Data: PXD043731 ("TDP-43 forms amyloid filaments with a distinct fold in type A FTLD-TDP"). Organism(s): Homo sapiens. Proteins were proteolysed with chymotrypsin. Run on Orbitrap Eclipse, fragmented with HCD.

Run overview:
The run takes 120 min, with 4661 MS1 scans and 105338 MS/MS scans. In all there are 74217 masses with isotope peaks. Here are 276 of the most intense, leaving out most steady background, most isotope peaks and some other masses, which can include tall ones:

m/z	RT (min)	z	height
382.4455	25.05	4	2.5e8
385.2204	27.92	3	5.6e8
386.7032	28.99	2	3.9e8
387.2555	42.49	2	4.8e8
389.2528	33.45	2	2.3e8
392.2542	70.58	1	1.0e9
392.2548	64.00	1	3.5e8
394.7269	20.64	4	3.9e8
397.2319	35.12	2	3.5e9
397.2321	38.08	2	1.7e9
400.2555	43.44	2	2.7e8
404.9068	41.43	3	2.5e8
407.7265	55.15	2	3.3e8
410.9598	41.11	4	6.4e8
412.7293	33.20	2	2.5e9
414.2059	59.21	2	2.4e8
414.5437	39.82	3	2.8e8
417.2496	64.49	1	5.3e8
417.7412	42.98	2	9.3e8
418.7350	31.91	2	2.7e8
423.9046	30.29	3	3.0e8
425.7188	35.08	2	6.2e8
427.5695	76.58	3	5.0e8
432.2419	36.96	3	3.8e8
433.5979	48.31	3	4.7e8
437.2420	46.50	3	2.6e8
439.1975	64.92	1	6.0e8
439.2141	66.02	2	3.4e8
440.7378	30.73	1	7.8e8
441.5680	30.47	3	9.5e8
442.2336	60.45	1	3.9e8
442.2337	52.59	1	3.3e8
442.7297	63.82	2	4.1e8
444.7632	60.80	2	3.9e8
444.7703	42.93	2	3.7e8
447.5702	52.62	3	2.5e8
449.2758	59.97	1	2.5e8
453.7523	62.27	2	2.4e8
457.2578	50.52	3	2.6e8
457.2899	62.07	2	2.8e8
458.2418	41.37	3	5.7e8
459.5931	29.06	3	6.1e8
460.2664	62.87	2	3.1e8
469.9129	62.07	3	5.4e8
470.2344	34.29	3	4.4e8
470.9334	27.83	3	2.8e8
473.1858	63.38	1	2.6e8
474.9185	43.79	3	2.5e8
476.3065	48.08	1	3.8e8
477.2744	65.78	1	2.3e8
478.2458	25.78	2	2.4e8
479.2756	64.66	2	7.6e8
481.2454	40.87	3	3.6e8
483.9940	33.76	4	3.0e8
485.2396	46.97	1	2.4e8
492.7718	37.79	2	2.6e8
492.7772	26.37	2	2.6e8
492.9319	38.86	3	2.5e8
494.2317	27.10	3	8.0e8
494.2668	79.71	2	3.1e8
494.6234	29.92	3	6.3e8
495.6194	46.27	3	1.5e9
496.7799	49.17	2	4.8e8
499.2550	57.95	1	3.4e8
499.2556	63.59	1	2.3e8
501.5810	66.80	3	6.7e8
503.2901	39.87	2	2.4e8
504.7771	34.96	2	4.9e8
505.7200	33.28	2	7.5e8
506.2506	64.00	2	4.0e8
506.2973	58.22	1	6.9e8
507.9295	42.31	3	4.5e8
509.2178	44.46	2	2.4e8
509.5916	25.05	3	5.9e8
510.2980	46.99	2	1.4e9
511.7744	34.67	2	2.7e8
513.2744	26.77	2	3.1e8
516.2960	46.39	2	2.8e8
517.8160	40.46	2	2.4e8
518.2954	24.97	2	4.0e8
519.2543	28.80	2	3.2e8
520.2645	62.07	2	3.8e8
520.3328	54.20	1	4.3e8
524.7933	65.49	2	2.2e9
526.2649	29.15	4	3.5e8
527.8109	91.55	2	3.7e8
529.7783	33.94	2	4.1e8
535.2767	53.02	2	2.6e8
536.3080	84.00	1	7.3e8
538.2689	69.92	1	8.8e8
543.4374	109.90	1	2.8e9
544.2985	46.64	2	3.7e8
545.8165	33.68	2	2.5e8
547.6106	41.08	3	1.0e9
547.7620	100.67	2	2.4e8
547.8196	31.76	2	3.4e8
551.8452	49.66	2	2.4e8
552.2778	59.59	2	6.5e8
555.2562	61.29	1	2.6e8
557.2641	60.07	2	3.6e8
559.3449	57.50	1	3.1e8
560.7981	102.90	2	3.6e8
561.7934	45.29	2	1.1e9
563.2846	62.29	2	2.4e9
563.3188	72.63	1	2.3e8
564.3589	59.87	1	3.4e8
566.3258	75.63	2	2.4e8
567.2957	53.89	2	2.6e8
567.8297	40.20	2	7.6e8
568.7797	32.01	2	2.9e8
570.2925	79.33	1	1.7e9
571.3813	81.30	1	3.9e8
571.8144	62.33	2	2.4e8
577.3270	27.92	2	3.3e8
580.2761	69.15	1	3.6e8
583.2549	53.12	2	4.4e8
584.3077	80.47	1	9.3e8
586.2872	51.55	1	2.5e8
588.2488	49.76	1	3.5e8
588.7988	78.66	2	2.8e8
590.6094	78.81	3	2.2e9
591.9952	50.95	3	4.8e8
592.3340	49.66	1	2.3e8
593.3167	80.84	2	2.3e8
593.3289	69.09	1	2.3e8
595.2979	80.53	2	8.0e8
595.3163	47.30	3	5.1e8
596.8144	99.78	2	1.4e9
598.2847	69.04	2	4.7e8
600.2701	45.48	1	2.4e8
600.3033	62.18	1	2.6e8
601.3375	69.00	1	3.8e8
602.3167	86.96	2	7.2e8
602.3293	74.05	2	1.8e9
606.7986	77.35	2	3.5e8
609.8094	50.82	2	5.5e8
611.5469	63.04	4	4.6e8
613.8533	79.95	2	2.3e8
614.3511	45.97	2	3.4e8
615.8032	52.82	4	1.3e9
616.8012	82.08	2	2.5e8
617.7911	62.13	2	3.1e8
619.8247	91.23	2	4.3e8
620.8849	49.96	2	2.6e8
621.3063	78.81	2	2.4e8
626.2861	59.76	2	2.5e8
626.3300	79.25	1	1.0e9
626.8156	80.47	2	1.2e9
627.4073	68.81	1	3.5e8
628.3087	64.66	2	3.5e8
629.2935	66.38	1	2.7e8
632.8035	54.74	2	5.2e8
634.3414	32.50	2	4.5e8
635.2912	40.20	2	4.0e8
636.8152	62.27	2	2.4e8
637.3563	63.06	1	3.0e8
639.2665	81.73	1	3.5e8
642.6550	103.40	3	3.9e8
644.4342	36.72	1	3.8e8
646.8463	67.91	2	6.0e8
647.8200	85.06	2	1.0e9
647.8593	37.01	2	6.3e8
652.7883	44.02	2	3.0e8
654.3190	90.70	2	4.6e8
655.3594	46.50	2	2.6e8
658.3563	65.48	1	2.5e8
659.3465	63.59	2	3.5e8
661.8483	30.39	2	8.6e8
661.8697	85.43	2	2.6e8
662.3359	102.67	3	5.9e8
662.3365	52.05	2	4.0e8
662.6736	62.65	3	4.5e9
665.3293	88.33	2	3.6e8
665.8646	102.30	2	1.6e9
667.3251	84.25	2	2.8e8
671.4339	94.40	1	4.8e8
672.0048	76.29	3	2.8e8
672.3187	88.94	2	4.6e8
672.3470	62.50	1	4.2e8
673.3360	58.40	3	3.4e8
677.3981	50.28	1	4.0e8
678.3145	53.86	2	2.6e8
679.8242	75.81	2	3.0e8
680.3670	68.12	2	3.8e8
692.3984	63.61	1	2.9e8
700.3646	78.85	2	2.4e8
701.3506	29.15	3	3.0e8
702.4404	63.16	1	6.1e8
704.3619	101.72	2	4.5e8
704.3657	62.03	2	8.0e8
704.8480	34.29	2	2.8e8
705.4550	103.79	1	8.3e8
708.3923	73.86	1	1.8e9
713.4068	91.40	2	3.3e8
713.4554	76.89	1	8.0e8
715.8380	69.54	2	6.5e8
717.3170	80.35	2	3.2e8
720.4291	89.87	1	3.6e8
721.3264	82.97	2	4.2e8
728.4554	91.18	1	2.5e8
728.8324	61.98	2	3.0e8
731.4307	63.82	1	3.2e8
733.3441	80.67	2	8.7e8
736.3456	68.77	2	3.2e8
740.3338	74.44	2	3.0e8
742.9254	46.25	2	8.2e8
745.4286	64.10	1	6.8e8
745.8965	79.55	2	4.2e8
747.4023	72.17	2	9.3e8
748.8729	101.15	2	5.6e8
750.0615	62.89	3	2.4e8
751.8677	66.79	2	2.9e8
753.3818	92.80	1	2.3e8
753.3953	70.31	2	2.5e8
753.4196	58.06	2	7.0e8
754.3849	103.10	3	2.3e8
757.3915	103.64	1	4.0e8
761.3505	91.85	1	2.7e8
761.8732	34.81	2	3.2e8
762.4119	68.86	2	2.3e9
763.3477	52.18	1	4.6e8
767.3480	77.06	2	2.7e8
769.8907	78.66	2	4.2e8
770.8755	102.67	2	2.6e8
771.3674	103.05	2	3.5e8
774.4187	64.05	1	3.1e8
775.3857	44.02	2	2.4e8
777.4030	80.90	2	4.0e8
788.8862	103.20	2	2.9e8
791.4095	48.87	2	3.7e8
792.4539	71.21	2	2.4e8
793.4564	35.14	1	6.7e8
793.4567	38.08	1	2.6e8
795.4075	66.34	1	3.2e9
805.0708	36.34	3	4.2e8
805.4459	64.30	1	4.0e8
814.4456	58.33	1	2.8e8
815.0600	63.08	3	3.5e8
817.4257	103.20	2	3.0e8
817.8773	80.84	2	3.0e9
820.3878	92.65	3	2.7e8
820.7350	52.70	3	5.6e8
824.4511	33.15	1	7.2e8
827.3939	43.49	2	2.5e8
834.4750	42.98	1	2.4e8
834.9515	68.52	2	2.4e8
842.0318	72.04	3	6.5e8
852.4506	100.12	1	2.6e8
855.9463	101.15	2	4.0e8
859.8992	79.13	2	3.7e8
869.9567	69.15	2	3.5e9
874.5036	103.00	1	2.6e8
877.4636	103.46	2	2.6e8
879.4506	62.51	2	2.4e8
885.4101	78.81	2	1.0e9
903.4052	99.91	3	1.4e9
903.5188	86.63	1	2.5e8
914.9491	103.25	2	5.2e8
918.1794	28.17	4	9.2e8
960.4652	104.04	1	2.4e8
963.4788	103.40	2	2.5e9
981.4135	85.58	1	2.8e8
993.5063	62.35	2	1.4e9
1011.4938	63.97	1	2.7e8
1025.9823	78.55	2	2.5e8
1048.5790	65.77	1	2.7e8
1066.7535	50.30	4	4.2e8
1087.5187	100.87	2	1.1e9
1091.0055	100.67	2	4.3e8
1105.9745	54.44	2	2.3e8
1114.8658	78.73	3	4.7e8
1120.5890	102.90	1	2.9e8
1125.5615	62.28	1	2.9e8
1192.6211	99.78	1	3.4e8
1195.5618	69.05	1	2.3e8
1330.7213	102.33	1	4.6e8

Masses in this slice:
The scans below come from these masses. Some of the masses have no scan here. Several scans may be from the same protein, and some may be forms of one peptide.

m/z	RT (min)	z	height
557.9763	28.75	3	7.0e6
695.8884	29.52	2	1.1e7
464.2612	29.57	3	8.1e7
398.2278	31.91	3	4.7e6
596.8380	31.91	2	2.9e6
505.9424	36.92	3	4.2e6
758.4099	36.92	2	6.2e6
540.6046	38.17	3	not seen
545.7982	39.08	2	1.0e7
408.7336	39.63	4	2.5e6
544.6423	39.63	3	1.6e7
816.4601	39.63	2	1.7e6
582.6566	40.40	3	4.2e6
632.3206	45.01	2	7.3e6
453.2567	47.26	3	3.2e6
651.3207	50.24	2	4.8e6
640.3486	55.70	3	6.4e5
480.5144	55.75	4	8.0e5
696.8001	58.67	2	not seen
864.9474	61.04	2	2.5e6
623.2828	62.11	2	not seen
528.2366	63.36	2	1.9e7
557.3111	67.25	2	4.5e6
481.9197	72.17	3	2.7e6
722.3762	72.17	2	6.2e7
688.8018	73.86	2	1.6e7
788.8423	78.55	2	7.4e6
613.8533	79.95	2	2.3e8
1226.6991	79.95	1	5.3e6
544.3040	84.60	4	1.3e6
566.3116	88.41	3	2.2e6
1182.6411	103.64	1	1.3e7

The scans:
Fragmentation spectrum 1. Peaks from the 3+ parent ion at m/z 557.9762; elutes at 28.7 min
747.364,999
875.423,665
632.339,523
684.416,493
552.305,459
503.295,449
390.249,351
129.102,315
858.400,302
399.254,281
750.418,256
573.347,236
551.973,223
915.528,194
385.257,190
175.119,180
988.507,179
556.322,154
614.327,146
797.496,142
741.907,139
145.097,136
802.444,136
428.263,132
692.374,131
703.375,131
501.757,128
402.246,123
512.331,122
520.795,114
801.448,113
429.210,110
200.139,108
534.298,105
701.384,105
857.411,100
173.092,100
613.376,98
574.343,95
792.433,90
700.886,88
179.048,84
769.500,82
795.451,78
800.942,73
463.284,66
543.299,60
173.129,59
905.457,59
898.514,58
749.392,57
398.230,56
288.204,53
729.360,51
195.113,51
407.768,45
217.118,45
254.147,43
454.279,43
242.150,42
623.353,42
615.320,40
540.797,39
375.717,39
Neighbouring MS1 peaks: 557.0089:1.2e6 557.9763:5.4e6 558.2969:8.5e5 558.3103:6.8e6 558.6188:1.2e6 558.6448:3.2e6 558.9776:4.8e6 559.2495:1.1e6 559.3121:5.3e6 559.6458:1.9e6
Peptide: ATVRQKLQDETNLR (0.99)
Protein: Glial fibrillary acidic protein (GFAP, P14136)
Fragment assignments: 175.12 -> y1 +R | 288.20 -> y2 +L | 402.25 -> y3 +N | 503.30 -> y4 +T | 632.34 -> y5 +E | 747.36 -> y6 +D | 875.42 -> y7 +Q | 988.51 -> y8 +L | 700.89 -> y11^2+ +RQK | 750.42 -> y12^2+ +V | 800.94 -> y13^2+ +T | 534.30 -> y13^3+ | 173.09 -> b2 +AT | 428.26 -> b4 +VR | 556.32 -> b5 +Q | 684.42 -> b6 +K | 797.50 -> b7 +L | 399.25 -> b7^2+ | 463.28 -> b8^2+ +Q | 520.80 -> b9^2+ +D | 614.33 -> y5-H2O | 729.36 -> y6-H2O | 857.41 -> y7-H2O | 858.40 -> y7-NH3 | 429.21 -> y7-H2O^2+ | 692.37 -> y11-NH3^2+ | 741.91 -> y12-NH3^2+ | 792.43 -> y13-NH3^2+ | 254.15 -> b3-H2O | 390.25 -> b7-H2O^2+ | 454.28 -> b8-H2O^2+ | 145.10 -> a2 | 769.50 -> a7 | 551.97 -> precursor-H2O^3+ | 552.31 -> precursor-NH3^3+ | 242.15 -> int. LQ | 512.33 -> int. VRQK | 701.38 -> y11^2+ iso1 | 801.45 -> y13^2+ iso1

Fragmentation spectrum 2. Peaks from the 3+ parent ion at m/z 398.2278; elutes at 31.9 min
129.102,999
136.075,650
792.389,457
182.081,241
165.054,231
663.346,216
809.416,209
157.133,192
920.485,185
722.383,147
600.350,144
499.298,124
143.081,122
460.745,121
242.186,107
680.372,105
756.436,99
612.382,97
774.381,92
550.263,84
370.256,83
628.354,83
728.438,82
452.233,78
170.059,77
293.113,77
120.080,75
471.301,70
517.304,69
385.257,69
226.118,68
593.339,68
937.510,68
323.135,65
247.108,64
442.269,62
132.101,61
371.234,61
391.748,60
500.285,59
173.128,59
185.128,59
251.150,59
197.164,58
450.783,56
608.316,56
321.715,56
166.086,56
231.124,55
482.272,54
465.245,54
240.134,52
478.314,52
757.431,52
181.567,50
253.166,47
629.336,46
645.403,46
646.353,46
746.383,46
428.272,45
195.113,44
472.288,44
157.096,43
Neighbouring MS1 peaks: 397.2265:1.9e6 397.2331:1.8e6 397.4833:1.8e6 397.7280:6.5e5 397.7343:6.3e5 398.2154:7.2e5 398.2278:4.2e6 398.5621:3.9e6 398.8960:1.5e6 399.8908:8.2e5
Peptide: AALKEIRTQY (0.99)
Protein: Glial fibrillary acidic protein (GFAP, P14136)
Fragment assignments: 182.08 -> y1 +Y | 680.37 -> y5 | 809.42 -> y6 +E | 937.51 -> y7 +K | 143.08 -> b2 +AA | 391.75 -> b7^2+ | 442.27 -> b8^2+ +T | 293.11 -> y2-NH3 | 550.26 -> y4-NH3 | 663.35 -> y5-NH3 | 792.39 -> y6-NH3 | 920.49 -> y7-NH3 | 460.75 -> y7-NH3^2+ | 499.30 -> int. IRTQ | 500.29 -> int. EIRT | 136.08 -> immonium Y

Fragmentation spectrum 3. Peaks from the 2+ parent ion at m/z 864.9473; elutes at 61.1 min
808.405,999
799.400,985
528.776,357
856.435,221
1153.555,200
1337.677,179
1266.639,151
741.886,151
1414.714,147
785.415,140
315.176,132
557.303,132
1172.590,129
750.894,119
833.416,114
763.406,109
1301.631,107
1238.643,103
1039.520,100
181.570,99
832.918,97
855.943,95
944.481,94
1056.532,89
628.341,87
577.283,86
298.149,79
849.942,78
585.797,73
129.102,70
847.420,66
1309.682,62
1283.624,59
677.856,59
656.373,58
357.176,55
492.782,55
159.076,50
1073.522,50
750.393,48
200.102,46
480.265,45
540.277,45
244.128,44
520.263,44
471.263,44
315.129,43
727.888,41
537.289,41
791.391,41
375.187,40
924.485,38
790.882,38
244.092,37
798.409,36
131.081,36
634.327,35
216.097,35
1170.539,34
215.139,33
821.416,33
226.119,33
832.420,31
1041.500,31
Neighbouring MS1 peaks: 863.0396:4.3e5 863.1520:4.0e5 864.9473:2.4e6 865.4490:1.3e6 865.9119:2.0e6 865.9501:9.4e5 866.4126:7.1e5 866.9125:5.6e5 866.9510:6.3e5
Peptide: SARLEVERDNLAQDL (0.99)
Protein: Glial fibrillary acidic protein (GFAP, P14136)
Fragment assignments: 375.19 -> y3 +QDL | 944.48 -> y8 | 1073.52 -> y9 +E | 1172.59 -> y10 +V | 1301.63 -> y11 +E | 1414.71 -> y12 +L | 159.08 -> b2 +SA | 315.18 -> b3 +R | 557.30 -> b5 +LE | 656.37 -> b6 +V | 785.42 -> b7 +E | 471.26 -> b8^2+ +R | 528.78 -> b9^2+ +D | 585.80 -> b10^2+ +N | 677.86 -> b12^2+ +LA | 741.89 -> b13^2+ +Q | 799.40 -> b14^2+ +D | 357.18 -> y3-H2O | 1283.62 -> y11-H2O | 298.15 -> b3-NH3 | 540.28 -> b5-NH3 | 924.49 -> b8-NH3 | 1039.52 -> b9-NH3 | 520.26 -> b9-NH3^2+ | 1153.56 -> b10-NH3 | 577.28 -> b10-NH3^2+ | 1266.64 -> b11-NH3 | 1337.68 -> b12-NH3 | 790.88 -> b14-NH3^2+ | 131.08 -> a2 | 855.94 -> precursor-H2O^2+ | 856.44 -> precursor-NH3^2+ | 200.10 -> int. AQ | 216.10 -> int. QD-CO | 244.09 -> int. QD | 315.13 -> int. AQD | 791.39 -> b14-NH3^2+ iso1

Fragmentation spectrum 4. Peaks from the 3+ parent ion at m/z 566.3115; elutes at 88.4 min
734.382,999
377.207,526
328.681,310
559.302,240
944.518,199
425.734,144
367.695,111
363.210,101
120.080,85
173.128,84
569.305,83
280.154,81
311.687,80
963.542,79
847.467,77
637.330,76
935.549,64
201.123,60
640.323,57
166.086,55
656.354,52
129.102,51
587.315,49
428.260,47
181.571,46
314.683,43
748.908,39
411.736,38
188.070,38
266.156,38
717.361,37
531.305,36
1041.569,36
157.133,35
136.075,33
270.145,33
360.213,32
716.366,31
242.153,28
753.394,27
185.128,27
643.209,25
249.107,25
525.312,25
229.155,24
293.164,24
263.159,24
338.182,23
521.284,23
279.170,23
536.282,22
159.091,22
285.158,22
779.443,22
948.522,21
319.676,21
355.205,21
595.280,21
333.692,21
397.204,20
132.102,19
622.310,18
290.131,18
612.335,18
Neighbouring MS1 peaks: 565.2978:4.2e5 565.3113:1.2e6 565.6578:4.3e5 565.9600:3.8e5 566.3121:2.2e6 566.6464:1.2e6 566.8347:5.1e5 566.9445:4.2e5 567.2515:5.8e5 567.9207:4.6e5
Peptide: SLARMPPPLPTRVDF (0.99)
Protein: Glial fibrillary acidic protein (GFAP, P14136)
Fragment assignments: 166.09 -> y1 +F | 536.28 -> y4 +RVD | 637.33 -> y5 +T | 734.38 -> y6 +P | 367.70 -> y6^2+ | 847.47 -> y7 +L | 944.52 -> y8 +P | 1041.57 -> y9 +P | 521.28 -> y9^2+ | 748.91 -> y13^2+ | 201.12 -> b2 +SL | 428.26 -> b4 +AR | 559.30 -> b5 +M | 280.15 -> b5^2+ | 656.35 -> b6 +P | 328.68 -> b6^2+ | 377.21 -> b7^2+ +P | 425.73 -> b8^2+ +P | 963.54 -> b9 +L | 716.37 -> y6-H2O | 717.36 -> y6-NH3 | 319.68 -> b6-H2O^2+ | 173.13 -> a2 | 531.31 -> a5 | 935.55 -> a9 | 157.13 -> int. LA-CO | 185.13 -> int. LA | 355.21 -> int. PTR | 569.31 -> int. PTRVD | 120.08 -> immonium F

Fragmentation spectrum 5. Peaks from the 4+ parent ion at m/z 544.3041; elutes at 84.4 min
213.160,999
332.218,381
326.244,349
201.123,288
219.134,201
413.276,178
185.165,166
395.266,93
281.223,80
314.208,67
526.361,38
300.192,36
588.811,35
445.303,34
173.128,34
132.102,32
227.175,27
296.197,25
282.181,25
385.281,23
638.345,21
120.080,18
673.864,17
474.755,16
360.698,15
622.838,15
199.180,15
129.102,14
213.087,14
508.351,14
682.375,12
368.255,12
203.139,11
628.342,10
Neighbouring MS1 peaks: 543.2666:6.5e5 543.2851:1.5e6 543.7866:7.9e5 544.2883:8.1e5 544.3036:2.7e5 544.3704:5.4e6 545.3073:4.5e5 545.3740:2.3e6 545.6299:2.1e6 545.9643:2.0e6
Peptide: ARQQVHVELDVAKPDLTAAL (0.90)
Protein: Glial fibrillary acidic protein (GFAP, P14136)
Fragment assignments: 132.10 -> y1 +L | 203.14 -> y2 +A | 360.70 -> b6^2+ | 474.76 -> b8^2+ +VE | 588.81 -> b10^2+ +LD | 638.35 -> b11^2+ +V | 673.86 -> b12^2+ +A | 682.38 -> y7-H2O

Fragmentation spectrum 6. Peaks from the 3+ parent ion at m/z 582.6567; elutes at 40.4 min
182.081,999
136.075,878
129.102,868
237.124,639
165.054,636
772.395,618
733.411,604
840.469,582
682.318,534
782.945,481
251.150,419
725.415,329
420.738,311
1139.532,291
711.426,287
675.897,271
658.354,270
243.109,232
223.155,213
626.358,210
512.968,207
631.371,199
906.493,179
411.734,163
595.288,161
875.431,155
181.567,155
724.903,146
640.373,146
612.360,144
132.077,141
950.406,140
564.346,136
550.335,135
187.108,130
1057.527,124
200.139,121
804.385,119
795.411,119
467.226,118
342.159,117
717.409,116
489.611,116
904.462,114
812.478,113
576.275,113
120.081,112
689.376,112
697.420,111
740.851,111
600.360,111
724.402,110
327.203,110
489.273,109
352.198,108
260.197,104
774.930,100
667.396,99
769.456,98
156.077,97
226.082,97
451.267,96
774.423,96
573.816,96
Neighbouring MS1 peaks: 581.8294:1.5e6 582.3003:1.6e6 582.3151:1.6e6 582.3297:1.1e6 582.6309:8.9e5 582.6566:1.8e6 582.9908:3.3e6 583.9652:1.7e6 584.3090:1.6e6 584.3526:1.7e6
Peptide: NQLRAKEPTKLADVY (0.99)
Protein: Glial fibrillary acidic protein (GFAP, P14136)
Fragment assignments: 182.08 -> y1 +Y | 906.49 -> y8 | 243.11 -> b2 +NQ | 711.43 -> b6 | 840.47 -> b7 +E | 420.74 -> b7^2+ | 640.37 -> b11^2+ | 675.90 -> b12^2+ +A | 733.41 -> b13^2+ +D | 782.95 -> b14^2+ +V | 226.08 -> b2-NH3 | 411.73 -> b7-H2O^2+ | 631.37 -> b11-H2O^2+ | 724.40 -> b13-H2O^2+ | 724.90 -> b13-NH3^2+ | 812.48 -> a7 | 327.20 -> int. PTK | 136.08 -> immonium Y

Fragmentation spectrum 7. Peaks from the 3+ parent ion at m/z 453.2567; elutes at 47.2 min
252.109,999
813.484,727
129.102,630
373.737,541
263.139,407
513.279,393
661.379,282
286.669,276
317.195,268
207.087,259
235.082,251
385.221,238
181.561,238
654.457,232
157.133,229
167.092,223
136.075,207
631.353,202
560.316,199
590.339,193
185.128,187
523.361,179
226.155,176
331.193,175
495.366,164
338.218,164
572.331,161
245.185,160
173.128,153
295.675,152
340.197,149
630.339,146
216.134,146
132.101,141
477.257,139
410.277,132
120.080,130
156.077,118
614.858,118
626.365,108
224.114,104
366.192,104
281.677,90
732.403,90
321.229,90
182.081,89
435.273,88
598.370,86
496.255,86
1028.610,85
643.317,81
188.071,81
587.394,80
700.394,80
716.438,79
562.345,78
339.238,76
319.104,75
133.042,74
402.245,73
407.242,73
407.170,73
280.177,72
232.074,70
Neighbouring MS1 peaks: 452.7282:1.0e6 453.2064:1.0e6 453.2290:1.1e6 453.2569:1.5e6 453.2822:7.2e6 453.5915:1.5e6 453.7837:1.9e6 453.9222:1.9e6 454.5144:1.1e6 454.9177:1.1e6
Peptide: RLDQLTANSARL (0.90)
Protein: Glial fibrillary acidic protein (GFAP, P14136)
Fragment assignments: 132.10 -> y1 +L | 560.32 -> y5 | 631.35 -> y6 +A | 732.40 -> y7 +T | 385.22 -> b3 +RLD | 513.28 -> b4 +Q | 626.37 -> b5 +L | 496.26 -> b4-NH3 | 598.37 -> a5

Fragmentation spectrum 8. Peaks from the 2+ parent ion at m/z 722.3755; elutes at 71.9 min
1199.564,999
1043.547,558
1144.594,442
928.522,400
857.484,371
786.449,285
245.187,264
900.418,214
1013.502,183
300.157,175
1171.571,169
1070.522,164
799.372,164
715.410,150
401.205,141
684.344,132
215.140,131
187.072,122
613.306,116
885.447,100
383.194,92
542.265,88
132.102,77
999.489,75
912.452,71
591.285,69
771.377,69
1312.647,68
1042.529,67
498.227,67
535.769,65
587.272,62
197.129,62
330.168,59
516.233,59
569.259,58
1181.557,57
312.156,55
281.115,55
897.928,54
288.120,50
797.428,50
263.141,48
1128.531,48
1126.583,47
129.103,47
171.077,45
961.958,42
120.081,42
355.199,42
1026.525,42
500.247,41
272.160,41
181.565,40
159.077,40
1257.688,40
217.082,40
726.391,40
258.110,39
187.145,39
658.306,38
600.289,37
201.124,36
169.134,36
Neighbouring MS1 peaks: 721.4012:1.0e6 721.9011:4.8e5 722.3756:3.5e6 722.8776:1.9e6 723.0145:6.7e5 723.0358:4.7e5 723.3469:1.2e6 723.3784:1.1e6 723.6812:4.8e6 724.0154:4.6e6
Peptide: ADLTDAAARNAELL (0.99)
Protein: Glial fibrillary acidic protein (GFAP, P14136)
Fragment assignments: 132.10 -> y1 +L | 245.19 -> y2 +L | 715.41 -> y6 | 786.45 -> y7 +A | 857.48 -> y8 +A | 928.52 -> y9 +A | 1043.55 -> y10 +D | 1144.59 -> y11 +T | 1257.69 -> y12 +L | 187.07 -> b2 +AD | 300.16 -> b3 +L | 401.21 -> b4 +T | 516.23 -> b5 +D | 587.27 -> b6 +A | 658.31 -> b7 +A | 885.45 -> b9 +AR | 999.49 -> b10 +N | 500.25 -> b10^2+ | 1070.52 -> b11 +A | 535.77 -> b11^2+ | 1199.56 -> b12 +E | 600.29 -> b12^2+ | 1312.65 -> b13 +L | 1026.53 -> y10-NH3 | 1126.58 -> y11-H2O | 383.19 -> b4-H2O | 498.23 -> b5-H2O | 569.26 -> b6-H2O | 1181.56 -> b12-H2O | 591.29 -> b12-H2O^2+ | 159.08 -> a2 | 272.16 -> a3 | 1042.53 -> a11 | 1171.57 -> a12 | 187.15 -> int. LT-CO | 197.13 -> int. LT-H2O | 215.14 -> int. LT | 217.08 -> int. TD | 258.11 -> int. DAA | 288.12 -> int. TDA | 312.16 -> int. DLT-H2O | 330.17 -> int. DLT

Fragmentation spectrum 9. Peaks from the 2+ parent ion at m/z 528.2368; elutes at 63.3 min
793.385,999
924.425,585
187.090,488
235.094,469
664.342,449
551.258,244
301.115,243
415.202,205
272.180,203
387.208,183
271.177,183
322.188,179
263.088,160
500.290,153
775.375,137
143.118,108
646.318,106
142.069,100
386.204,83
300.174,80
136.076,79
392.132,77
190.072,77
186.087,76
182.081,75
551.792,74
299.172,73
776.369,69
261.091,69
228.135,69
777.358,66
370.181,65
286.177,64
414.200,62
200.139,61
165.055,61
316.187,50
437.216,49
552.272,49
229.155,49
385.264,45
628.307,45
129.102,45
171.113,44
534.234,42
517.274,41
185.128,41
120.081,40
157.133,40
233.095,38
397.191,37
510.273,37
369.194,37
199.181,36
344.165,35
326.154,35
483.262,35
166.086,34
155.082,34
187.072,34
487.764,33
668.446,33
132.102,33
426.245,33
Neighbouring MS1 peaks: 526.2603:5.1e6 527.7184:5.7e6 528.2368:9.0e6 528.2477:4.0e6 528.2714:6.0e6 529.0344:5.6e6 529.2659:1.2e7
Peptide: MMELNDRF (0.99)
Protein: Glial fibrillary acidic protein (GFAP, P14136)
Fragment assignments: 166.09 -> y1 +F | 322.19 -> y2 +R | 437.22 -> y3 +D | 551.26 -> y4 +N | 664.34 -> y5 +L | 793.39 -> y6 +E | 924.43 -> y7 +M | 263.09 -> b2 +MM | 392.13 -> b3 +E | 534.23 -> y4-NH3 | 775.38 -> y6-H2O | 235.09 -> a2 | 200.14 -> int. LN-CO | 228.14 -> int. LN | 233.10 -> int. ME-CO | 261.09 -> int. ME | 120.08 -> immonium F

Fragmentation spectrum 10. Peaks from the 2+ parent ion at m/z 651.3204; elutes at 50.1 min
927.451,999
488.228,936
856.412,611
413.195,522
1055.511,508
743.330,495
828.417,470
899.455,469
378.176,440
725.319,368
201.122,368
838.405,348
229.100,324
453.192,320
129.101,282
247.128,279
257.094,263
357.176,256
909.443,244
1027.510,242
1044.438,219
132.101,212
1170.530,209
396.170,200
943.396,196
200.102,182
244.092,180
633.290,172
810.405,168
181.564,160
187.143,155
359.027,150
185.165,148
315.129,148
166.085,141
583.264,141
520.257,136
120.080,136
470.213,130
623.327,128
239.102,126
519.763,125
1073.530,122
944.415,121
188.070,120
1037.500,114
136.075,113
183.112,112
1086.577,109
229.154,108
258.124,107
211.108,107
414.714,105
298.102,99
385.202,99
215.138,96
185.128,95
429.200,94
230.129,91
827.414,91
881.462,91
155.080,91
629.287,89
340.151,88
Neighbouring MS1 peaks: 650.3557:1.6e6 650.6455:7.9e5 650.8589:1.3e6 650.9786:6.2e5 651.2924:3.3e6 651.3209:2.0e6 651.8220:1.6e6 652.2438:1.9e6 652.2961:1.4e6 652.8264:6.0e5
Peptide: EVERDNLAQDL (0.99)
Protein: Glial fibrillary acidic protein (GFAP, P14136)
Fragment assignments: 132.10 -> y1 +L | 247.13 -> y2 +D | 629.29 -> b5 | 743.33 -> b6 +N | 856.41 -> b7 +L | 927.45 -> b8 +A | 1055.51 -> b9 +Q | 1170.53 -> b10 +D | 357.18 -> y3-H2O | 429.20 -> y4-NH3 | 211.11 -> b2-H2O | 340.15 -> b3-H2O | 725.32 -> b6-H2O | 838.41 -> b7-H2O | 909.44 -> b8-H2O | 1037.50 -> b9-H2O | 201.12 -> a2 | 828.42 -> a7 | 899.46 -> a8 | 1027.51 -> a9 | 315.13 -> int. AQD

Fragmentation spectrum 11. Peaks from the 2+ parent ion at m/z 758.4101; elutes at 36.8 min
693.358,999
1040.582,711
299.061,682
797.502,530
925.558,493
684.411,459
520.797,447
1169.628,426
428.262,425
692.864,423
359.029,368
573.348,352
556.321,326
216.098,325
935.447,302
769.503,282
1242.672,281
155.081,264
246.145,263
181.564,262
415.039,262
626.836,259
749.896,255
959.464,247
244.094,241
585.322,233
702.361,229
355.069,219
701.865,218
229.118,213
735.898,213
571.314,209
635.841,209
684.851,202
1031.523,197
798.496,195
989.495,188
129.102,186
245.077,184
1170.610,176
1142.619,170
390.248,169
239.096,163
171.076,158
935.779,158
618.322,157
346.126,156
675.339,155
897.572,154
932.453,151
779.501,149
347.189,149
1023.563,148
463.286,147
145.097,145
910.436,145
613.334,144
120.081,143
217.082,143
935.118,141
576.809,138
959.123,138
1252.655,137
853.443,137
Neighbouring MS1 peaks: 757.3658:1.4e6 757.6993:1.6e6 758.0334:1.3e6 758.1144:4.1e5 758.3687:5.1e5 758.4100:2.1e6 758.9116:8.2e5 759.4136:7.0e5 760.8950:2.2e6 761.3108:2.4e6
Relative to scan 1, this peptide measures about 156.10 Da lighter. Shared peaks include scan 1's b4, b5, b6, b7, b8^2+ and b9^2+. Shifted by that mass: scan 1's y3 to 246.15 (y2 here), y4 to 347.19 (y3 here).
Peptide: ATVRQKLQDETNL (0.99)
Protein: Glial fibrillary acidic protein (GFAP, P14136)
Fragment assignments: 246.15 -> y2 +NL | 347.19 -> y3 +T | 428.26 -> b4 | 556.32 -> b5 +Q | 684.41 -> b6 +K | 797.50 -> b7 +L | 925.56 -> b8 +Q | 463.29 -> b8^2+ | 1040.58 -> b9 +D | 520.80 -> b9^2+ | 1169.63 -> b10 +E | 585.32 -> b10^2+ | 635.84 -> b11^2+ +T | 692.86 -> b12^2+ +N | 229.12 -> y2-NH3 | 155.08 -> b2-H2O | 390.25 -> b7-H2O^2+ | 1023.56 -> b9-NH3 | 576.81 -> b10-NH3^2+ | 1252.66 -> b11-H2O | 626.84 -> b11-H2O^2+ | 145.10 -> a2 | 769.50 -> a7 | 749.90 -> precursor-NH3^2+ | 216.10 -> int. TN | 217.08 -> int. DE-CO | 244.09 -> int. QD | 245.08 -> int. DE | 346.13 -> int. DET

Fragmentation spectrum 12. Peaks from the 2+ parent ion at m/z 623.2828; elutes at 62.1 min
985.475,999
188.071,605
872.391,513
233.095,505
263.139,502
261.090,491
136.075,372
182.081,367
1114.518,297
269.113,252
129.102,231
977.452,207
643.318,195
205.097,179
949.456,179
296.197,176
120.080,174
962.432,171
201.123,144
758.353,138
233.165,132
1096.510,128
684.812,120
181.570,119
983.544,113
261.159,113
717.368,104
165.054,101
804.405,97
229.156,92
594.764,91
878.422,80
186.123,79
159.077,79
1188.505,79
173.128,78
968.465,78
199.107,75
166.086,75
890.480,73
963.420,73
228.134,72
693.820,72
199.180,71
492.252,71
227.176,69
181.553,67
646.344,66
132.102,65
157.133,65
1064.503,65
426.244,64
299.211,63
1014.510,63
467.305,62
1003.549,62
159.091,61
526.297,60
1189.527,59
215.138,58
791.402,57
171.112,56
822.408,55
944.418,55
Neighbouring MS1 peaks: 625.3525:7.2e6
Peptide: MELNDRFASY (0.99)
Protein: Glial fibrillary acidic protein (GFAP, P14136)
Fragment assignments: 182.08 -> y1 +Y | 269.11 -> y2 +S | 643.32 -> y5 +RFA | 758.35 -> y6 +D | 872.39 -> y7 +N | 985.48 -> y8 +L | 1114.52 -> y9 +E | 261.09 -> b2 +ME | 977.45 -> b8 | 1096.51 -> y9-H2O | 233.10 -> a2 | 949.46 -> a8 | 159.08 -> int. AS | 228.13 -> int. LN | 120.08 -> immonium F | 136.08 -> immonium Y

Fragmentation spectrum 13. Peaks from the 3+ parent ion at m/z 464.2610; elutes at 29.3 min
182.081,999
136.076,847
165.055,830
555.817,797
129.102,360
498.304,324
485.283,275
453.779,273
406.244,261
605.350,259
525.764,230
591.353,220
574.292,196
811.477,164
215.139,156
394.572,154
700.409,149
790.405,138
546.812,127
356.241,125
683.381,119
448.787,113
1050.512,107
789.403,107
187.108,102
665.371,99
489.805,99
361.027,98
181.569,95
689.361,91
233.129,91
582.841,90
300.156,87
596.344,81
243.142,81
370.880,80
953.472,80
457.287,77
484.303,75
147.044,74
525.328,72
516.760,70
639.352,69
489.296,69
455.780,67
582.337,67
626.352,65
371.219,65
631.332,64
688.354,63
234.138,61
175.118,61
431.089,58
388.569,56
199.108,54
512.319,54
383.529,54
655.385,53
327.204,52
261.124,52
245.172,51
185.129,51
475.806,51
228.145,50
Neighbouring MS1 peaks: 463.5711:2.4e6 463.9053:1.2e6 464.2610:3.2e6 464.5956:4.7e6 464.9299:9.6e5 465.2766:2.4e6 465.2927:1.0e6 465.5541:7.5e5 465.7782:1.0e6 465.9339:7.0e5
Compared with scan 6, the neutral mass is about 355.19 Da lighter. Recurring here: scan 6's y1. Shifted by that mass, divided by the ion's charge: scan 6's b6 to 356.24 (b3 here), b7 to 485.28 (b4 here), b7^2+ to 243.14 (b4^2+ here), b12^2+ to 498.30 (b9^2+ here), b13^2+ to 555.82 (b10^2+ here).
Peptide: RAKEPTKLADVY (0.99)
Protein: Glial fibrillary acidic protein (GFAP, P14136)
Fragment assignments: 182.08 -> y1 +Y | 228.15 -> b2 +RA | 356.24 -> b3 +K | 485.28 -> b4 +E | 243.14 -> b4^2+ | 582.34 -> b5 +P | 683.38 -> b6 +T | 811.48 -> b7 +K | 406.24 -> b7^2+ | 498.30 -> b9^2+ +LA | 555.82 -> b10^2+ +D | 605.35 -> b11^2+ +V | 234.14 -> b4-H2O^2+ | 665.37 -> b6-H2O | 453.78 -> b8-H2O^2+ | 489.30 -> b9-H2O^2+ | 546.81 -> b10-H2O^2+ | 596.34 -> b11-H2O^2+ | 457.29 -> a4 | 655.39 -> a6 | 185.13 -> int. LA | 199.11 -> int. PT | 300.16 -> int. LAD | 327.20 -> int. PTK | 626.35 -> int. PTKLAD | 136.08 -> immonium Y

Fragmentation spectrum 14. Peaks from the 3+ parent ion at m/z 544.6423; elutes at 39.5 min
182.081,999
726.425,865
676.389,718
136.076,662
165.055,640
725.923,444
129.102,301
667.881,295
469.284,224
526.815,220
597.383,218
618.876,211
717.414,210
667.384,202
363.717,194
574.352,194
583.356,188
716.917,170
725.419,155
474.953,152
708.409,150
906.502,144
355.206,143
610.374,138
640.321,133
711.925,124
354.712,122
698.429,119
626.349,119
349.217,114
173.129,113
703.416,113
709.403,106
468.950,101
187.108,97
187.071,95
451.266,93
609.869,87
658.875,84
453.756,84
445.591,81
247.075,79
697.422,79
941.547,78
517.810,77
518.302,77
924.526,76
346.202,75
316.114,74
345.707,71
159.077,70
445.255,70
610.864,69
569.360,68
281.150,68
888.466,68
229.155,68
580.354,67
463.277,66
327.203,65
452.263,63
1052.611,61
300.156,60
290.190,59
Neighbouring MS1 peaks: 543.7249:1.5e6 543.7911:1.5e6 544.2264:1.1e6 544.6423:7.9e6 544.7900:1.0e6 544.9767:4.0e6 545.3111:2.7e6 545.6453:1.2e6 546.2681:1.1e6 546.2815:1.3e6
Relative to scan 6, this peptide measures about 114.04 Da lighter. Shared peaks include scan 6's y1 and y8. Shifted by that mass, divided by the ion's charge: scan 6's b6 to 597.38 (b5 here), b7 to 726.43 (b6 here), b7^2+ to 363.72 (b6^2+ here), b11^2+ to 583.36 (b10^2+ here), b12^2+ to 618.88 (b11^2+ here).
Peptide: QLRAKEPTKLADVY (0.99)
Protein: Glial fibrillary acidic protein (GFAP, P14136)
Fragment assignments: 182.08 -> y1 +Y | 281.15 -> y2 +V | 906.50 -> y8 | 469.28 -> b4 | 597.38 -> b5 +K | 726.43 -> b6 +E | 363.72 -> b6^2+ | 924.53 -> b8 +PT | 1052.61 -> b9 +K | 526.82 -> b9^2+ | 583.36 -> b10^2+ +L | 618.88 -> b11^2+ +A | 676.39 -> b12^2+ +D | 725.92 -> b13^2+ +V | 452.26 -> b4-NH3 | 580.35 -> b5-NH3 | 290.19 -> b5-H2O^2+ | 708.41 -> b6-H2O | 709.40 -> b6-NH3 | 354.71 -> b6-H2O^2+ | 355.21 -> b6-NH3^2+ | 517.81 -> b9-H2O^2+ | 518.30 -> b9-NH3^2+ | 574.35 -> b10-H2O^2+ | 609.87 -> b11-H2O^2+ | 667.38 -> b12-H2O^2+ | 667.88 -> b12-NH3^2+ | 716.92 -> b13-H2O^2+ | 717.41 -> b13-NH3^2+ | 698.43 -> a6 | 159.08 -> int. AD-CO | 187.07 -> int. AD | 300.16 -> int. LAD | 327.20 -> int. PTK | 626.35 -> int. PTKLAD | 136.08 -> immonium Y

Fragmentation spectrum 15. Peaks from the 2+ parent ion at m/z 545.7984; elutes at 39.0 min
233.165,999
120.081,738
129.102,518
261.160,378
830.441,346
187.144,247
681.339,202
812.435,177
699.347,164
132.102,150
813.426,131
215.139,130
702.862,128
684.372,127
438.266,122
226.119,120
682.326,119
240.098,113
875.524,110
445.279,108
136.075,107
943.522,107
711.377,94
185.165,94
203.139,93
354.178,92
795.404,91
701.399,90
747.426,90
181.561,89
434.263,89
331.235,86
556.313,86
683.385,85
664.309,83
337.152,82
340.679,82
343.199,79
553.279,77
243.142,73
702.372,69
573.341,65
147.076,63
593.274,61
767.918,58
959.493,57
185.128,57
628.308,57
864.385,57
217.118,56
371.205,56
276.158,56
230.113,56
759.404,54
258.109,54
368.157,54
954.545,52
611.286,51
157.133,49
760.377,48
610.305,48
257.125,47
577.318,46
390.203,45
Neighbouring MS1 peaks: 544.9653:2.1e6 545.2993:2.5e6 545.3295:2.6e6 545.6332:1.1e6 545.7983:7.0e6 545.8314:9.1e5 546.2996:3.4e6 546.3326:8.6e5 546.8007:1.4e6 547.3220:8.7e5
Peptide: FLEQQNKAL (0.99)
Protein: Glial fibrillary acidic protein (GFAP, P14136)
Fragment assignments: 132.10 -> y1 +L | 203.14 -> y2 +A | 331.24 -> y3 +K | 445.28 -> y4 +N | 573.34 -> y5 +Q | 701.40 -> y6 +Q | 830.44 -> y7 +E | 943.52 -> y8 +L | 261.16 -> b2 +FL | 390.20 -> b3 +E | 959.49 -> b8 | 185.13 -> y2-H2O | 556.31 -> y5-NH3 | 684.37 -> y6-NH3 | 812.44 -> y7-H2O | 628.31 -> b5-H2O | 233.17 -> a2 | 230.11 -> int. EQ-CO | 240.10 -> int. EQ-H2O | 257.13 -> int. QQ | 258.11 -> int. EQ | 371.21 -> int. QNK | 120.08 -> immonium F

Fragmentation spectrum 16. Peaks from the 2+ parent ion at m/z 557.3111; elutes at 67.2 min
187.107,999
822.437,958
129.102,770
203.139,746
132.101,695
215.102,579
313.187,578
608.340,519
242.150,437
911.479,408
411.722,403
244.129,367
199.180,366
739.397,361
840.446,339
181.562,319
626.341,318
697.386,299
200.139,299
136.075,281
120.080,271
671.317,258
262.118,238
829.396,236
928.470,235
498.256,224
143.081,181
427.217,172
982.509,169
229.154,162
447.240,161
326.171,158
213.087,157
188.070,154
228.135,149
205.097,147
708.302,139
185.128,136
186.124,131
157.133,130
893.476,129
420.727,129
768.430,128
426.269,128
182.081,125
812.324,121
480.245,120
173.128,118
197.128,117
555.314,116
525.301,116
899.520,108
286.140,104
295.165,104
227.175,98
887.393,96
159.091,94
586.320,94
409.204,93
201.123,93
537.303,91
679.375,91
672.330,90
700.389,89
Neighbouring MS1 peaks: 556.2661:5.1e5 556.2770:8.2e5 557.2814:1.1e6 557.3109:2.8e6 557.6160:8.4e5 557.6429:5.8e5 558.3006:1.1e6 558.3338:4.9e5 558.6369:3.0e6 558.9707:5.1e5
Peptide: DVAKPDLTAAL (0.99)
Protein: Glial fibrillary acidic protein (GFAP, P14136)
Fragment assignments: 132.10 -> y1 +L | 203.14 -> y2 +A | 700.39 -> y7 | 899.52 -> y9 +AK | 215.10 -> b2 +DV | 286.14 -> b3 +A | 739.40 -> b7 | 840.45 -> b8 +T | 420.73 -> b8^2+ | 911.48 -> b9 +A | 982.51 -> b10 +A | 185.13 -> y2-H2O | 822.44 -> b8-H2O | 411.72 -> b8-H2O^2+ | 893.48 -> b9-H2O | 447.24 -> b9-H2O^2+ | 187.11 -> a2 | 244.13 -> int. TAA | 326.17 -> int. PDL | 427.22 -> int. PDLT | 498.26 -> int. PDLTA

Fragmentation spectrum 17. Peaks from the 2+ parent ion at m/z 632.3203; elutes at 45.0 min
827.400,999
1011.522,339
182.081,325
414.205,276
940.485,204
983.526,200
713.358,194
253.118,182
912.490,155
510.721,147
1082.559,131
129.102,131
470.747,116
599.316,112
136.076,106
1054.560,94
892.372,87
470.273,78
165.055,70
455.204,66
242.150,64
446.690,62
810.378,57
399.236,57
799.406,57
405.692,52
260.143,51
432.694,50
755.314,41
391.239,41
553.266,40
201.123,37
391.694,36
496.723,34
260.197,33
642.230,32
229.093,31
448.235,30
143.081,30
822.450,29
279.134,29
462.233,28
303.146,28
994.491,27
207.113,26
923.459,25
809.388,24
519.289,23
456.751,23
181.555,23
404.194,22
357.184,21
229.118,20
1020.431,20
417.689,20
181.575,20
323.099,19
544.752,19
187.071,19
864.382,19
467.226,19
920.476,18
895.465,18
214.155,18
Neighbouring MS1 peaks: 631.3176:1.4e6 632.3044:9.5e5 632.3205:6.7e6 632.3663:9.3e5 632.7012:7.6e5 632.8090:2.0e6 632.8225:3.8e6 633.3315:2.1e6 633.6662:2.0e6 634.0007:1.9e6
Peptide: RLEAENNLAAY (0.99)
Protein: Glial fibrillary acidic protein (GFAP, P14136)
Fragment assignments: 182.08 -> y1 +Y | 253.12 -> y2 +A | 399.24 -> b3 +RLE | 470.27 -> b4 +A | 599.32 -> b5 +E | 713.36 -> b6 +N | 357.18 -> b6^2+ | 827.40 -> b7 +N | 414.21 -> b7^2+ | 940.49 -> b8 +L | 470.75 -> b8^2+ | 1011.52 -> b9 +A | 1082.56 -> b10 +A | 809.39 -> b7-H2O | 810.38 -> b7-NH3 | 405.69 -> b7-NH3^2+ | 923.46 -> b8-NH3 | 462.23 -> b8-NH3^2+ | 994.49 -> b9-NH3 | 799.41 -> a7 | 912.49 -> a8 | 983.53 -> a9 | 1054.56 -> a10 | 143.08 -> int. AA | 229.09 -> int. NN | 136.08 -> immonium Y

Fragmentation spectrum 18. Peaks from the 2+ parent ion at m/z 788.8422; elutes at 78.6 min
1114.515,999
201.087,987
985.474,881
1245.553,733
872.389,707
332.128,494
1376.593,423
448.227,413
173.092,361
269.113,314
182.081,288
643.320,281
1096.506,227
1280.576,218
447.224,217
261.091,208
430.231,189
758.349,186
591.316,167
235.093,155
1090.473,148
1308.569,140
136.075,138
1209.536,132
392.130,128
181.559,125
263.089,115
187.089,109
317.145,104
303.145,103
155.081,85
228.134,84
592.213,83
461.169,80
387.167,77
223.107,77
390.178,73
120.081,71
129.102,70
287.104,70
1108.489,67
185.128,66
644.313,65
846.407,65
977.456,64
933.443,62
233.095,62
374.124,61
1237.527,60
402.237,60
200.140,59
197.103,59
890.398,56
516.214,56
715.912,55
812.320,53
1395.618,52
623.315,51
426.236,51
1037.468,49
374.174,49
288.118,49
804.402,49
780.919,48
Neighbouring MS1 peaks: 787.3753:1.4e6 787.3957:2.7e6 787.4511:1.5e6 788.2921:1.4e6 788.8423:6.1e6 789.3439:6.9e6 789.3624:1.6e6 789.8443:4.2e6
Relative to scan 12, this peptide measures about 331.12 Da heavier. Recurring here: that scan's y1, y2, y5, y6, y7, y8 and y9. Shifted by that mass: that scan's b2 to 592.21 (b5 here), b8 to 1308.57 (b11 here).
Peptide: AEMMELNDRFASY (0.99)
Protein: Glial fibrillary acidic protein (GFAP, P14136)
Fragment assignments: 182.08 -> y1 +Y | 269.11 -> y2 +S | 643.32 -> y5 +RFA | 758.35 -> y6 +D | 872.39 -> y7 +N | 985.47 -> y8 +L | 1114.52 -> y9 +E | 1245.55 -> y10 +M | 1376.59 -> y11 +M | 201.09 -> b2 +AE | 332.13 -> b3 +M | 592.21 -> b5 +ME | 1090.47 -> b9 | 1237.53 -> b10 +F | 1308.57 -> b11 +A | 1096.51 -> y9-H2O | 173.09 -> a2 | 1209.54 -> a10 | 1280.58 -> a11 | 200.14 -> int. LN-CO | 228.13 -> int. LN | 233.10 -> int. EM-CO | 235.09 -> int. MM-CO | 261.09 -> int. EM | 263.09 -> int. MM | 374.17 -> int. MEL | 392.13 -> int. EMM | 120.08 -> immonium F | 136.08 -> immonium Y

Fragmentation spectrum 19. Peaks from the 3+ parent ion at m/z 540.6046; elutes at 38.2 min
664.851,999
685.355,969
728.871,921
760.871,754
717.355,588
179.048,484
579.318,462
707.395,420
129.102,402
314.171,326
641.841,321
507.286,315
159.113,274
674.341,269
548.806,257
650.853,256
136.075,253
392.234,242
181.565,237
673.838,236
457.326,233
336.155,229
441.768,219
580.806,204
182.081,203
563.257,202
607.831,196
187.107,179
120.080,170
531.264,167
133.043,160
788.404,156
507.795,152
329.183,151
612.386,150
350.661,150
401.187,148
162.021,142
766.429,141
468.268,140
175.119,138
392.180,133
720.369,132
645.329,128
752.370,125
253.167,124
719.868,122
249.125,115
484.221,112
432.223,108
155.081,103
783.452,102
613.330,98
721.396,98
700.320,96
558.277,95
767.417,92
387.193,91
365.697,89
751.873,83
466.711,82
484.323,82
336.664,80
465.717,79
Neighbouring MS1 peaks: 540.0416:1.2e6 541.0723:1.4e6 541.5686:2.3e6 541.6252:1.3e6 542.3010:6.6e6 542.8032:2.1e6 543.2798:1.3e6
Peptide: VSSGEM(ox)MVGGLAPGRR (0.90) or VSSGEMM(ox)VGGLAPGRR (0.10)
Positional isomers that this scan does not fully resolve.
Protein: Glial fibrillary acidic protein (GFAP, P14136)
Fragment assignments (best match): 175.12 -> y1 +R | 783.45 -> y8 | 392.23 -> y8^2+ | 441.77 -> y9^2+ +V | 507.29 -> y10^2+ +M | 580.81 -> y11^2+ +M(ox) | 645.33 -> y12^2+ +E | 673.84 -> y13^2+ +G | 717.36 -> y14^2+ +S | 760.87 -> y15^2+ +S | 187.11 -> b2 +VS | 468.27 -> y4-NH3 | 766.43 -> y8-NH3 | 548.81 -> y11-CH4SO^2+ | 613.33 -> y12-CH4SO^2+ | 641.84 -> y13-CH4SO^2+ | 685.36 -> y14-CH4SO^2+ | 728.87 -> y15-CH4SO^2+ | 751.87 -> y15-H2O^2+ | 159.11 -> a2 | 674.34 -> y13^2+ iso1 | 752.37 -> y15-H2O^2+ iso1

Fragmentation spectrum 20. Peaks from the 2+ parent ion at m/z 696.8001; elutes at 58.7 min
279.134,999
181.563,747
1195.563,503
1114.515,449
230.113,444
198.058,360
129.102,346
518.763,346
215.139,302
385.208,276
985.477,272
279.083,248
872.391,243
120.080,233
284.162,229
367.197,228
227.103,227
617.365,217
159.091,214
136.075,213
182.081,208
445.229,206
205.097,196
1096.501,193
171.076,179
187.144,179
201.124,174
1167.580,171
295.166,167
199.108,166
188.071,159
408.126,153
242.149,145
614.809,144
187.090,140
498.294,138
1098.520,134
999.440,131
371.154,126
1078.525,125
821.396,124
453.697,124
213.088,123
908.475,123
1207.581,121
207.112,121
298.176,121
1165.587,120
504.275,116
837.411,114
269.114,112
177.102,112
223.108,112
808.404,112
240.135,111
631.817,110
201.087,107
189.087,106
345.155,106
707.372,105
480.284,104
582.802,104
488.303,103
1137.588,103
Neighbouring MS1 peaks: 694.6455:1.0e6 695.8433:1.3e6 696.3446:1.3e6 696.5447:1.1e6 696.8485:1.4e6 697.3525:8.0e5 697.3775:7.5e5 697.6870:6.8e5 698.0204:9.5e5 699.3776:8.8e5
Compared with scan 12, this peptide measures about 147.03 Da heavier. The peaks in common include scan 12's y1, y2, y7, y8 and y9. Shifted by that mass: scan 12's b2 to 408.13 (b3 here).
Peptide: MM(ox)ELNDRFASY (0.60) or M(ox)MELNDRFASY (0.35)
Positional isomers that this scan does not fully resolve.
Protein: Glial fibrillary acidic protein (GFAP, P14136)
Fragment assignments (best match): 182.08 -> y1 +Y | 269.11 -> y2 +S | 872.39 -> y7 | 985.48 -> y8 +L | 1114.52 -> y9 +E | 279.08 -> b2 +MM(ox) | 408.13 -> b3 +E | 453.70 -> b7^2+ | 1096.50 -> y9-H2O | 120.08 -> immonium F | 136.08 -> immonium Y

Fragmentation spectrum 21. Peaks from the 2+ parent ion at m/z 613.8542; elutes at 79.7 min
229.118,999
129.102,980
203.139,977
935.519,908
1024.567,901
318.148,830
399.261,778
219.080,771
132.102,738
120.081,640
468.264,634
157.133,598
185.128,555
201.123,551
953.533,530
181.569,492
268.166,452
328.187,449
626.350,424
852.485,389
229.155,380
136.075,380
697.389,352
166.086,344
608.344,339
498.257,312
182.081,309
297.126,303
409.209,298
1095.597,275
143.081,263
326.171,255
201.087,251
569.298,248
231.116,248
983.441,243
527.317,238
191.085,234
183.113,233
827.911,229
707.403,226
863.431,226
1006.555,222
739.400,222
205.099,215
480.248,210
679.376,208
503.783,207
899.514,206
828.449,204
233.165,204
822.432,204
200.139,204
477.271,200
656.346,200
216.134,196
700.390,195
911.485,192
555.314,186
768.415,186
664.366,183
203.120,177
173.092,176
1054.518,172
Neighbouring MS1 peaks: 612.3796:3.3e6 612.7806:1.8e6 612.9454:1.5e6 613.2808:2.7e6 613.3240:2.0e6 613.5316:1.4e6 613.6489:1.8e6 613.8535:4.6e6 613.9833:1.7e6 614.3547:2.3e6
Against scan 16, this peptide measures about 113.09 Da heavier. Recurring here: that scan's y1, y2, y7 and y9. Moved by the same mass, divided by the ion's charge: that scan's b2 to 328.19 (b3 here), b7 to 852.49 (b8 here), b8 to 953.53 (b9 here), b8^2+ to 477.27 (b9^2+ here), b9 to 1024.57 (b10 here).
Peptide: LDVAKPDLTAAL (0.99)
Protein: Glial fibrillary acidic protein (GFAP, P14136)
Fragment assignments: 132.10 -> y1 +L | 203.14 -> y2 +A | 700.39 -> y7 | 899.51 -> y9 +AK | 229.12 -> b2 +LD | 328.19 -> b3 +V | 527.32 -> b5 +AK | 739.40 -> b7 +PD | 852.49 -> b8 +L | 953.53 -> b9 +T | 477.27 -> b9^2+ | 1024.57 -> b10 +A | 1095.60 -> b11 +A | 185.13 -> y2-H2O | 935.52 -> b9-H2O | 468.26 -> b9-H2O^2+ | 1006.56 -> b10-H2O | 503.78 -> b10-H2O^2+ | 201.12 -> a2 | 326.17 -> int. PDL | 498.26 -> int. PDLTA

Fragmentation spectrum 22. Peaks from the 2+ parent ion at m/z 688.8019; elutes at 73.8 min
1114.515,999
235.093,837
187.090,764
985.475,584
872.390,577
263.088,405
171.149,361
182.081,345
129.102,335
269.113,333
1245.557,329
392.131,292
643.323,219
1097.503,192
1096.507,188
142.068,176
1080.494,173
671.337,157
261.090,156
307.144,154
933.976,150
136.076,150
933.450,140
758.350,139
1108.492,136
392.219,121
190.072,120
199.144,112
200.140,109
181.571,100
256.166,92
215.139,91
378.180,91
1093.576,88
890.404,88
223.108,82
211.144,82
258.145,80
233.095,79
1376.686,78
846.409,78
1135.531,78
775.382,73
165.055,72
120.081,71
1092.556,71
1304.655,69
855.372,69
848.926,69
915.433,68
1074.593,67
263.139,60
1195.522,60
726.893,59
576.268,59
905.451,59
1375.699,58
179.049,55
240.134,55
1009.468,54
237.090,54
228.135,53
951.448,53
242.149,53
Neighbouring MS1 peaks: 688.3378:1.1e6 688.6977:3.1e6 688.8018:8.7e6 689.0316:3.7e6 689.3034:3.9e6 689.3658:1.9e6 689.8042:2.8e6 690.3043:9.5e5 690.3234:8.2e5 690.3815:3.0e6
Relative to scan 12, this peptide measures about 131.04 Da heavier. Recurring here: that scan's y1, y2, y5, y6, y7, y8 and y9. Moved by the same mass: that scan's b2 to 392.13 (b3 here), b8 to 1108.49 (b9 here).
Peptide: MMELNDRFASY (0.99)
Protein: Glial fibrillary acidic protein (GFAP, P14136)
Fragment assignments: 182.08 -> y1 +Y | 269.11 -> y2 +S | 643.32 -> y5 +RFA | 758.35 -> y6 +D | 872.39 -> y7 +N | 985.48 -> y8 +L | 1114.52 -> y9 +E | 1245.56 -> y10 +M | 263.09 -> b2 +MM | 392.13 -> b3 +E | 1108.49 -> b9 | 1195.52 -> b10 +S | 1096.51 -> y9-H2O | 235.09 -> a2 | 1080.49 -> a9 | 200.14 -> int. LN-CO | 228.14 -> int. LN | 233.10 -> int. ME-CO | 261.09 -> int. ME | 120.08 -> immonium F | 136.08 -> immonium Y | 1097.50 -> y9-H2O iso1

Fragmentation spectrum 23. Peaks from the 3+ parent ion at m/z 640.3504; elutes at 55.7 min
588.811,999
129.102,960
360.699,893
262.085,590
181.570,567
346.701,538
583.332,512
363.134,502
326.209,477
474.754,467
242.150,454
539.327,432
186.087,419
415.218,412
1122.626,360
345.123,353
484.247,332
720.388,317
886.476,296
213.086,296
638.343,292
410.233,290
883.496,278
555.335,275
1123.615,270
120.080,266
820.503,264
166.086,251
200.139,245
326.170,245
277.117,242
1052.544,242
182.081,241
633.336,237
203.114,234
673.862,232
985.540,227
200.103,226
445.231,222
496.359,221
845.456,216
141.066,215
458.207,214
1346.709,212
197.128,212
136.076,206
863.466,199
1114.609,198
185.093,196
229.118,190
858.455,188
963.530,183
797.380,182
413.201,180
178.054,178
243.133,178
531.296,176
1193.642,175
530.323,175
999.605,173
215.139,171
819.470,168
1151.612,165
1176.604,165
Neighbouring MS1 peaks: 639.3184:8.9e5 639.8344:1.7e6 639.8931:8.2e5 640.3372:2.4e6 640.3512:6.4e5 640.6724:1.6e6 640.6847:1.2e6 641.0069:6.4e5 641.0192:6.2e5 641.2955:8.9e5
Compared with scan 5, the neutral mass is about 255.16 Da lighter. Recurring here: scan 5's b6^2+, b8^2+, b10^2+, b11^2+ and b12^2+.
Peptide: ARQQVHVELDVAKPDLT (0.99)
Protein: Glial fibrillary acidic protein (GFAP, P14136)
Fragment assignments: 445.23 -> y4 | 858.46 -> y8 | 583.33 -> b5 | 720.39 -> b6 +H | 360.70 -> b6^2+ | 410.23 -> b7^2+ +V | 474.75 -> b8^2+ +E | 531.30 -> b9^2+ +L | 1176.60 -> b10 +D | 588.81 -> b10^2+ | 638.34 -> b11^2+ +V | 1346.71 -> b12 +A | 673.86 -> b12^2+ | 215.14 -> y2-H2O | 555.34 -> a5 | 326.17 -> int. PDL

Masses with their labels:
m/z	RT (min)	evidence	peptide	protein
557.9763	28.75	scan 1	ATVRQKLQDETNLR	GFAP
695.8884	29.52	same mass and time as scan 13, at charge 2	RAKEPTKLADVY	GFAP
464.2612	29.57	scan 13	RAKEPTKLADVY	GFAP
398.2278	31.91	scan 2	AALKEIRTQY	GFAP
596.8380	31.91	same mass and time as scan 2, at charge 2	AALKEIRTQY	GFAP
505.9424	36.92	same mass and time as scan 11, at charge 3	ATVRQKLQDETNL	GFAP
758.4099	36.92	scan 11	ATVRQKLQDETNL	GFAP
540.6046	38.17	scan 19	VSSGEM(ox)MVGGLAPGRR (site uncertain)	GFAP
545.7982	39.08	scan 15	FLEQQNKAL	GFAP
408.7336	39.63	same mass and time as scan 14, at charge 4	QLRAKEPTKLADVY	GFAP
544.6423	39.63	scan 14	QLRAKEPTKLADVY	GFAP
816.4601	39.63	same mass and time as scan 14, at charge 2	QLRAKEPTKLADVY	GFAP
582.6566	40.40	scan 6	NQLRAKEPTKLADVY	GFAP
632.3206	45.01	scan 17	RLEAENNLAAY	GFAP
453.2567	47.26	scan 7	RLDQLTANSARL	GFAP
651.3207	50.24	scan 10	EVERDNLAQDL	GFAP
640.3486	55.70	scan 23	ARQQVHVELDVAKPDLT	GFAP
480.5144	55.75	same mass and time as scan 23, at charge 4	ARQQVHVELDVAKPDLT	GFAP
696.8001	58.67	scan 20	MM(ox)ELNDRFASY (site uncertain)	GFAP
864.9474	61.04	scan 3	SARLEVERDNLAQDL	GFAP
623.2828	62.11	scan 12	MELNDRFASY	GFAP
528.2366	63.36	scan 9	MMELNDRF	GFAP
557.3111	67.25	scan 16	DVAKPDLTAAL	GFAP
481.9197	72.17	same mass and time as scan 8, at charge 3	ADLTDAAARNAELL	GFAP
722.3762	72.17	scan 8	ADLTDAAARNAELL	GFAP
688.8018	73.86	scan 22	MMELNDRFASY	GFAP
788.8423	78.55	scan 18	AEMMELNDRFASY	GFAP
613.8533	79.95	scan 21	LDVAKPDLTAAL	GFAP
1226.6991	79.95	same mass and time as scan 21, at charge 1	LDVAKPDLTAAL	GFAP
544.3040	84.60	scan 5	ARQQVHVELDVAKPDLTAAL	GFAP
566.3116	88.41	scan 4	SLARMPPPLPTRVDF	GFAP
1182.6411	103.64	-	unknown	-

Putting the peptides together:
- Scans 1, 2, 3, 4, 5, 6, 7, 8, 9, 10, 11, 12, 13, 14, 15, 16, 17, 18, 19, 20, 21, 22 and 23: 22 peptides of Glial fibrillary acidic protein (GFAP, P14136). These scans cover residues 15-30, 38-52, 71-83, 89-97, 102-116, 126-172, 216-242 and 262-275 of its 432 residues.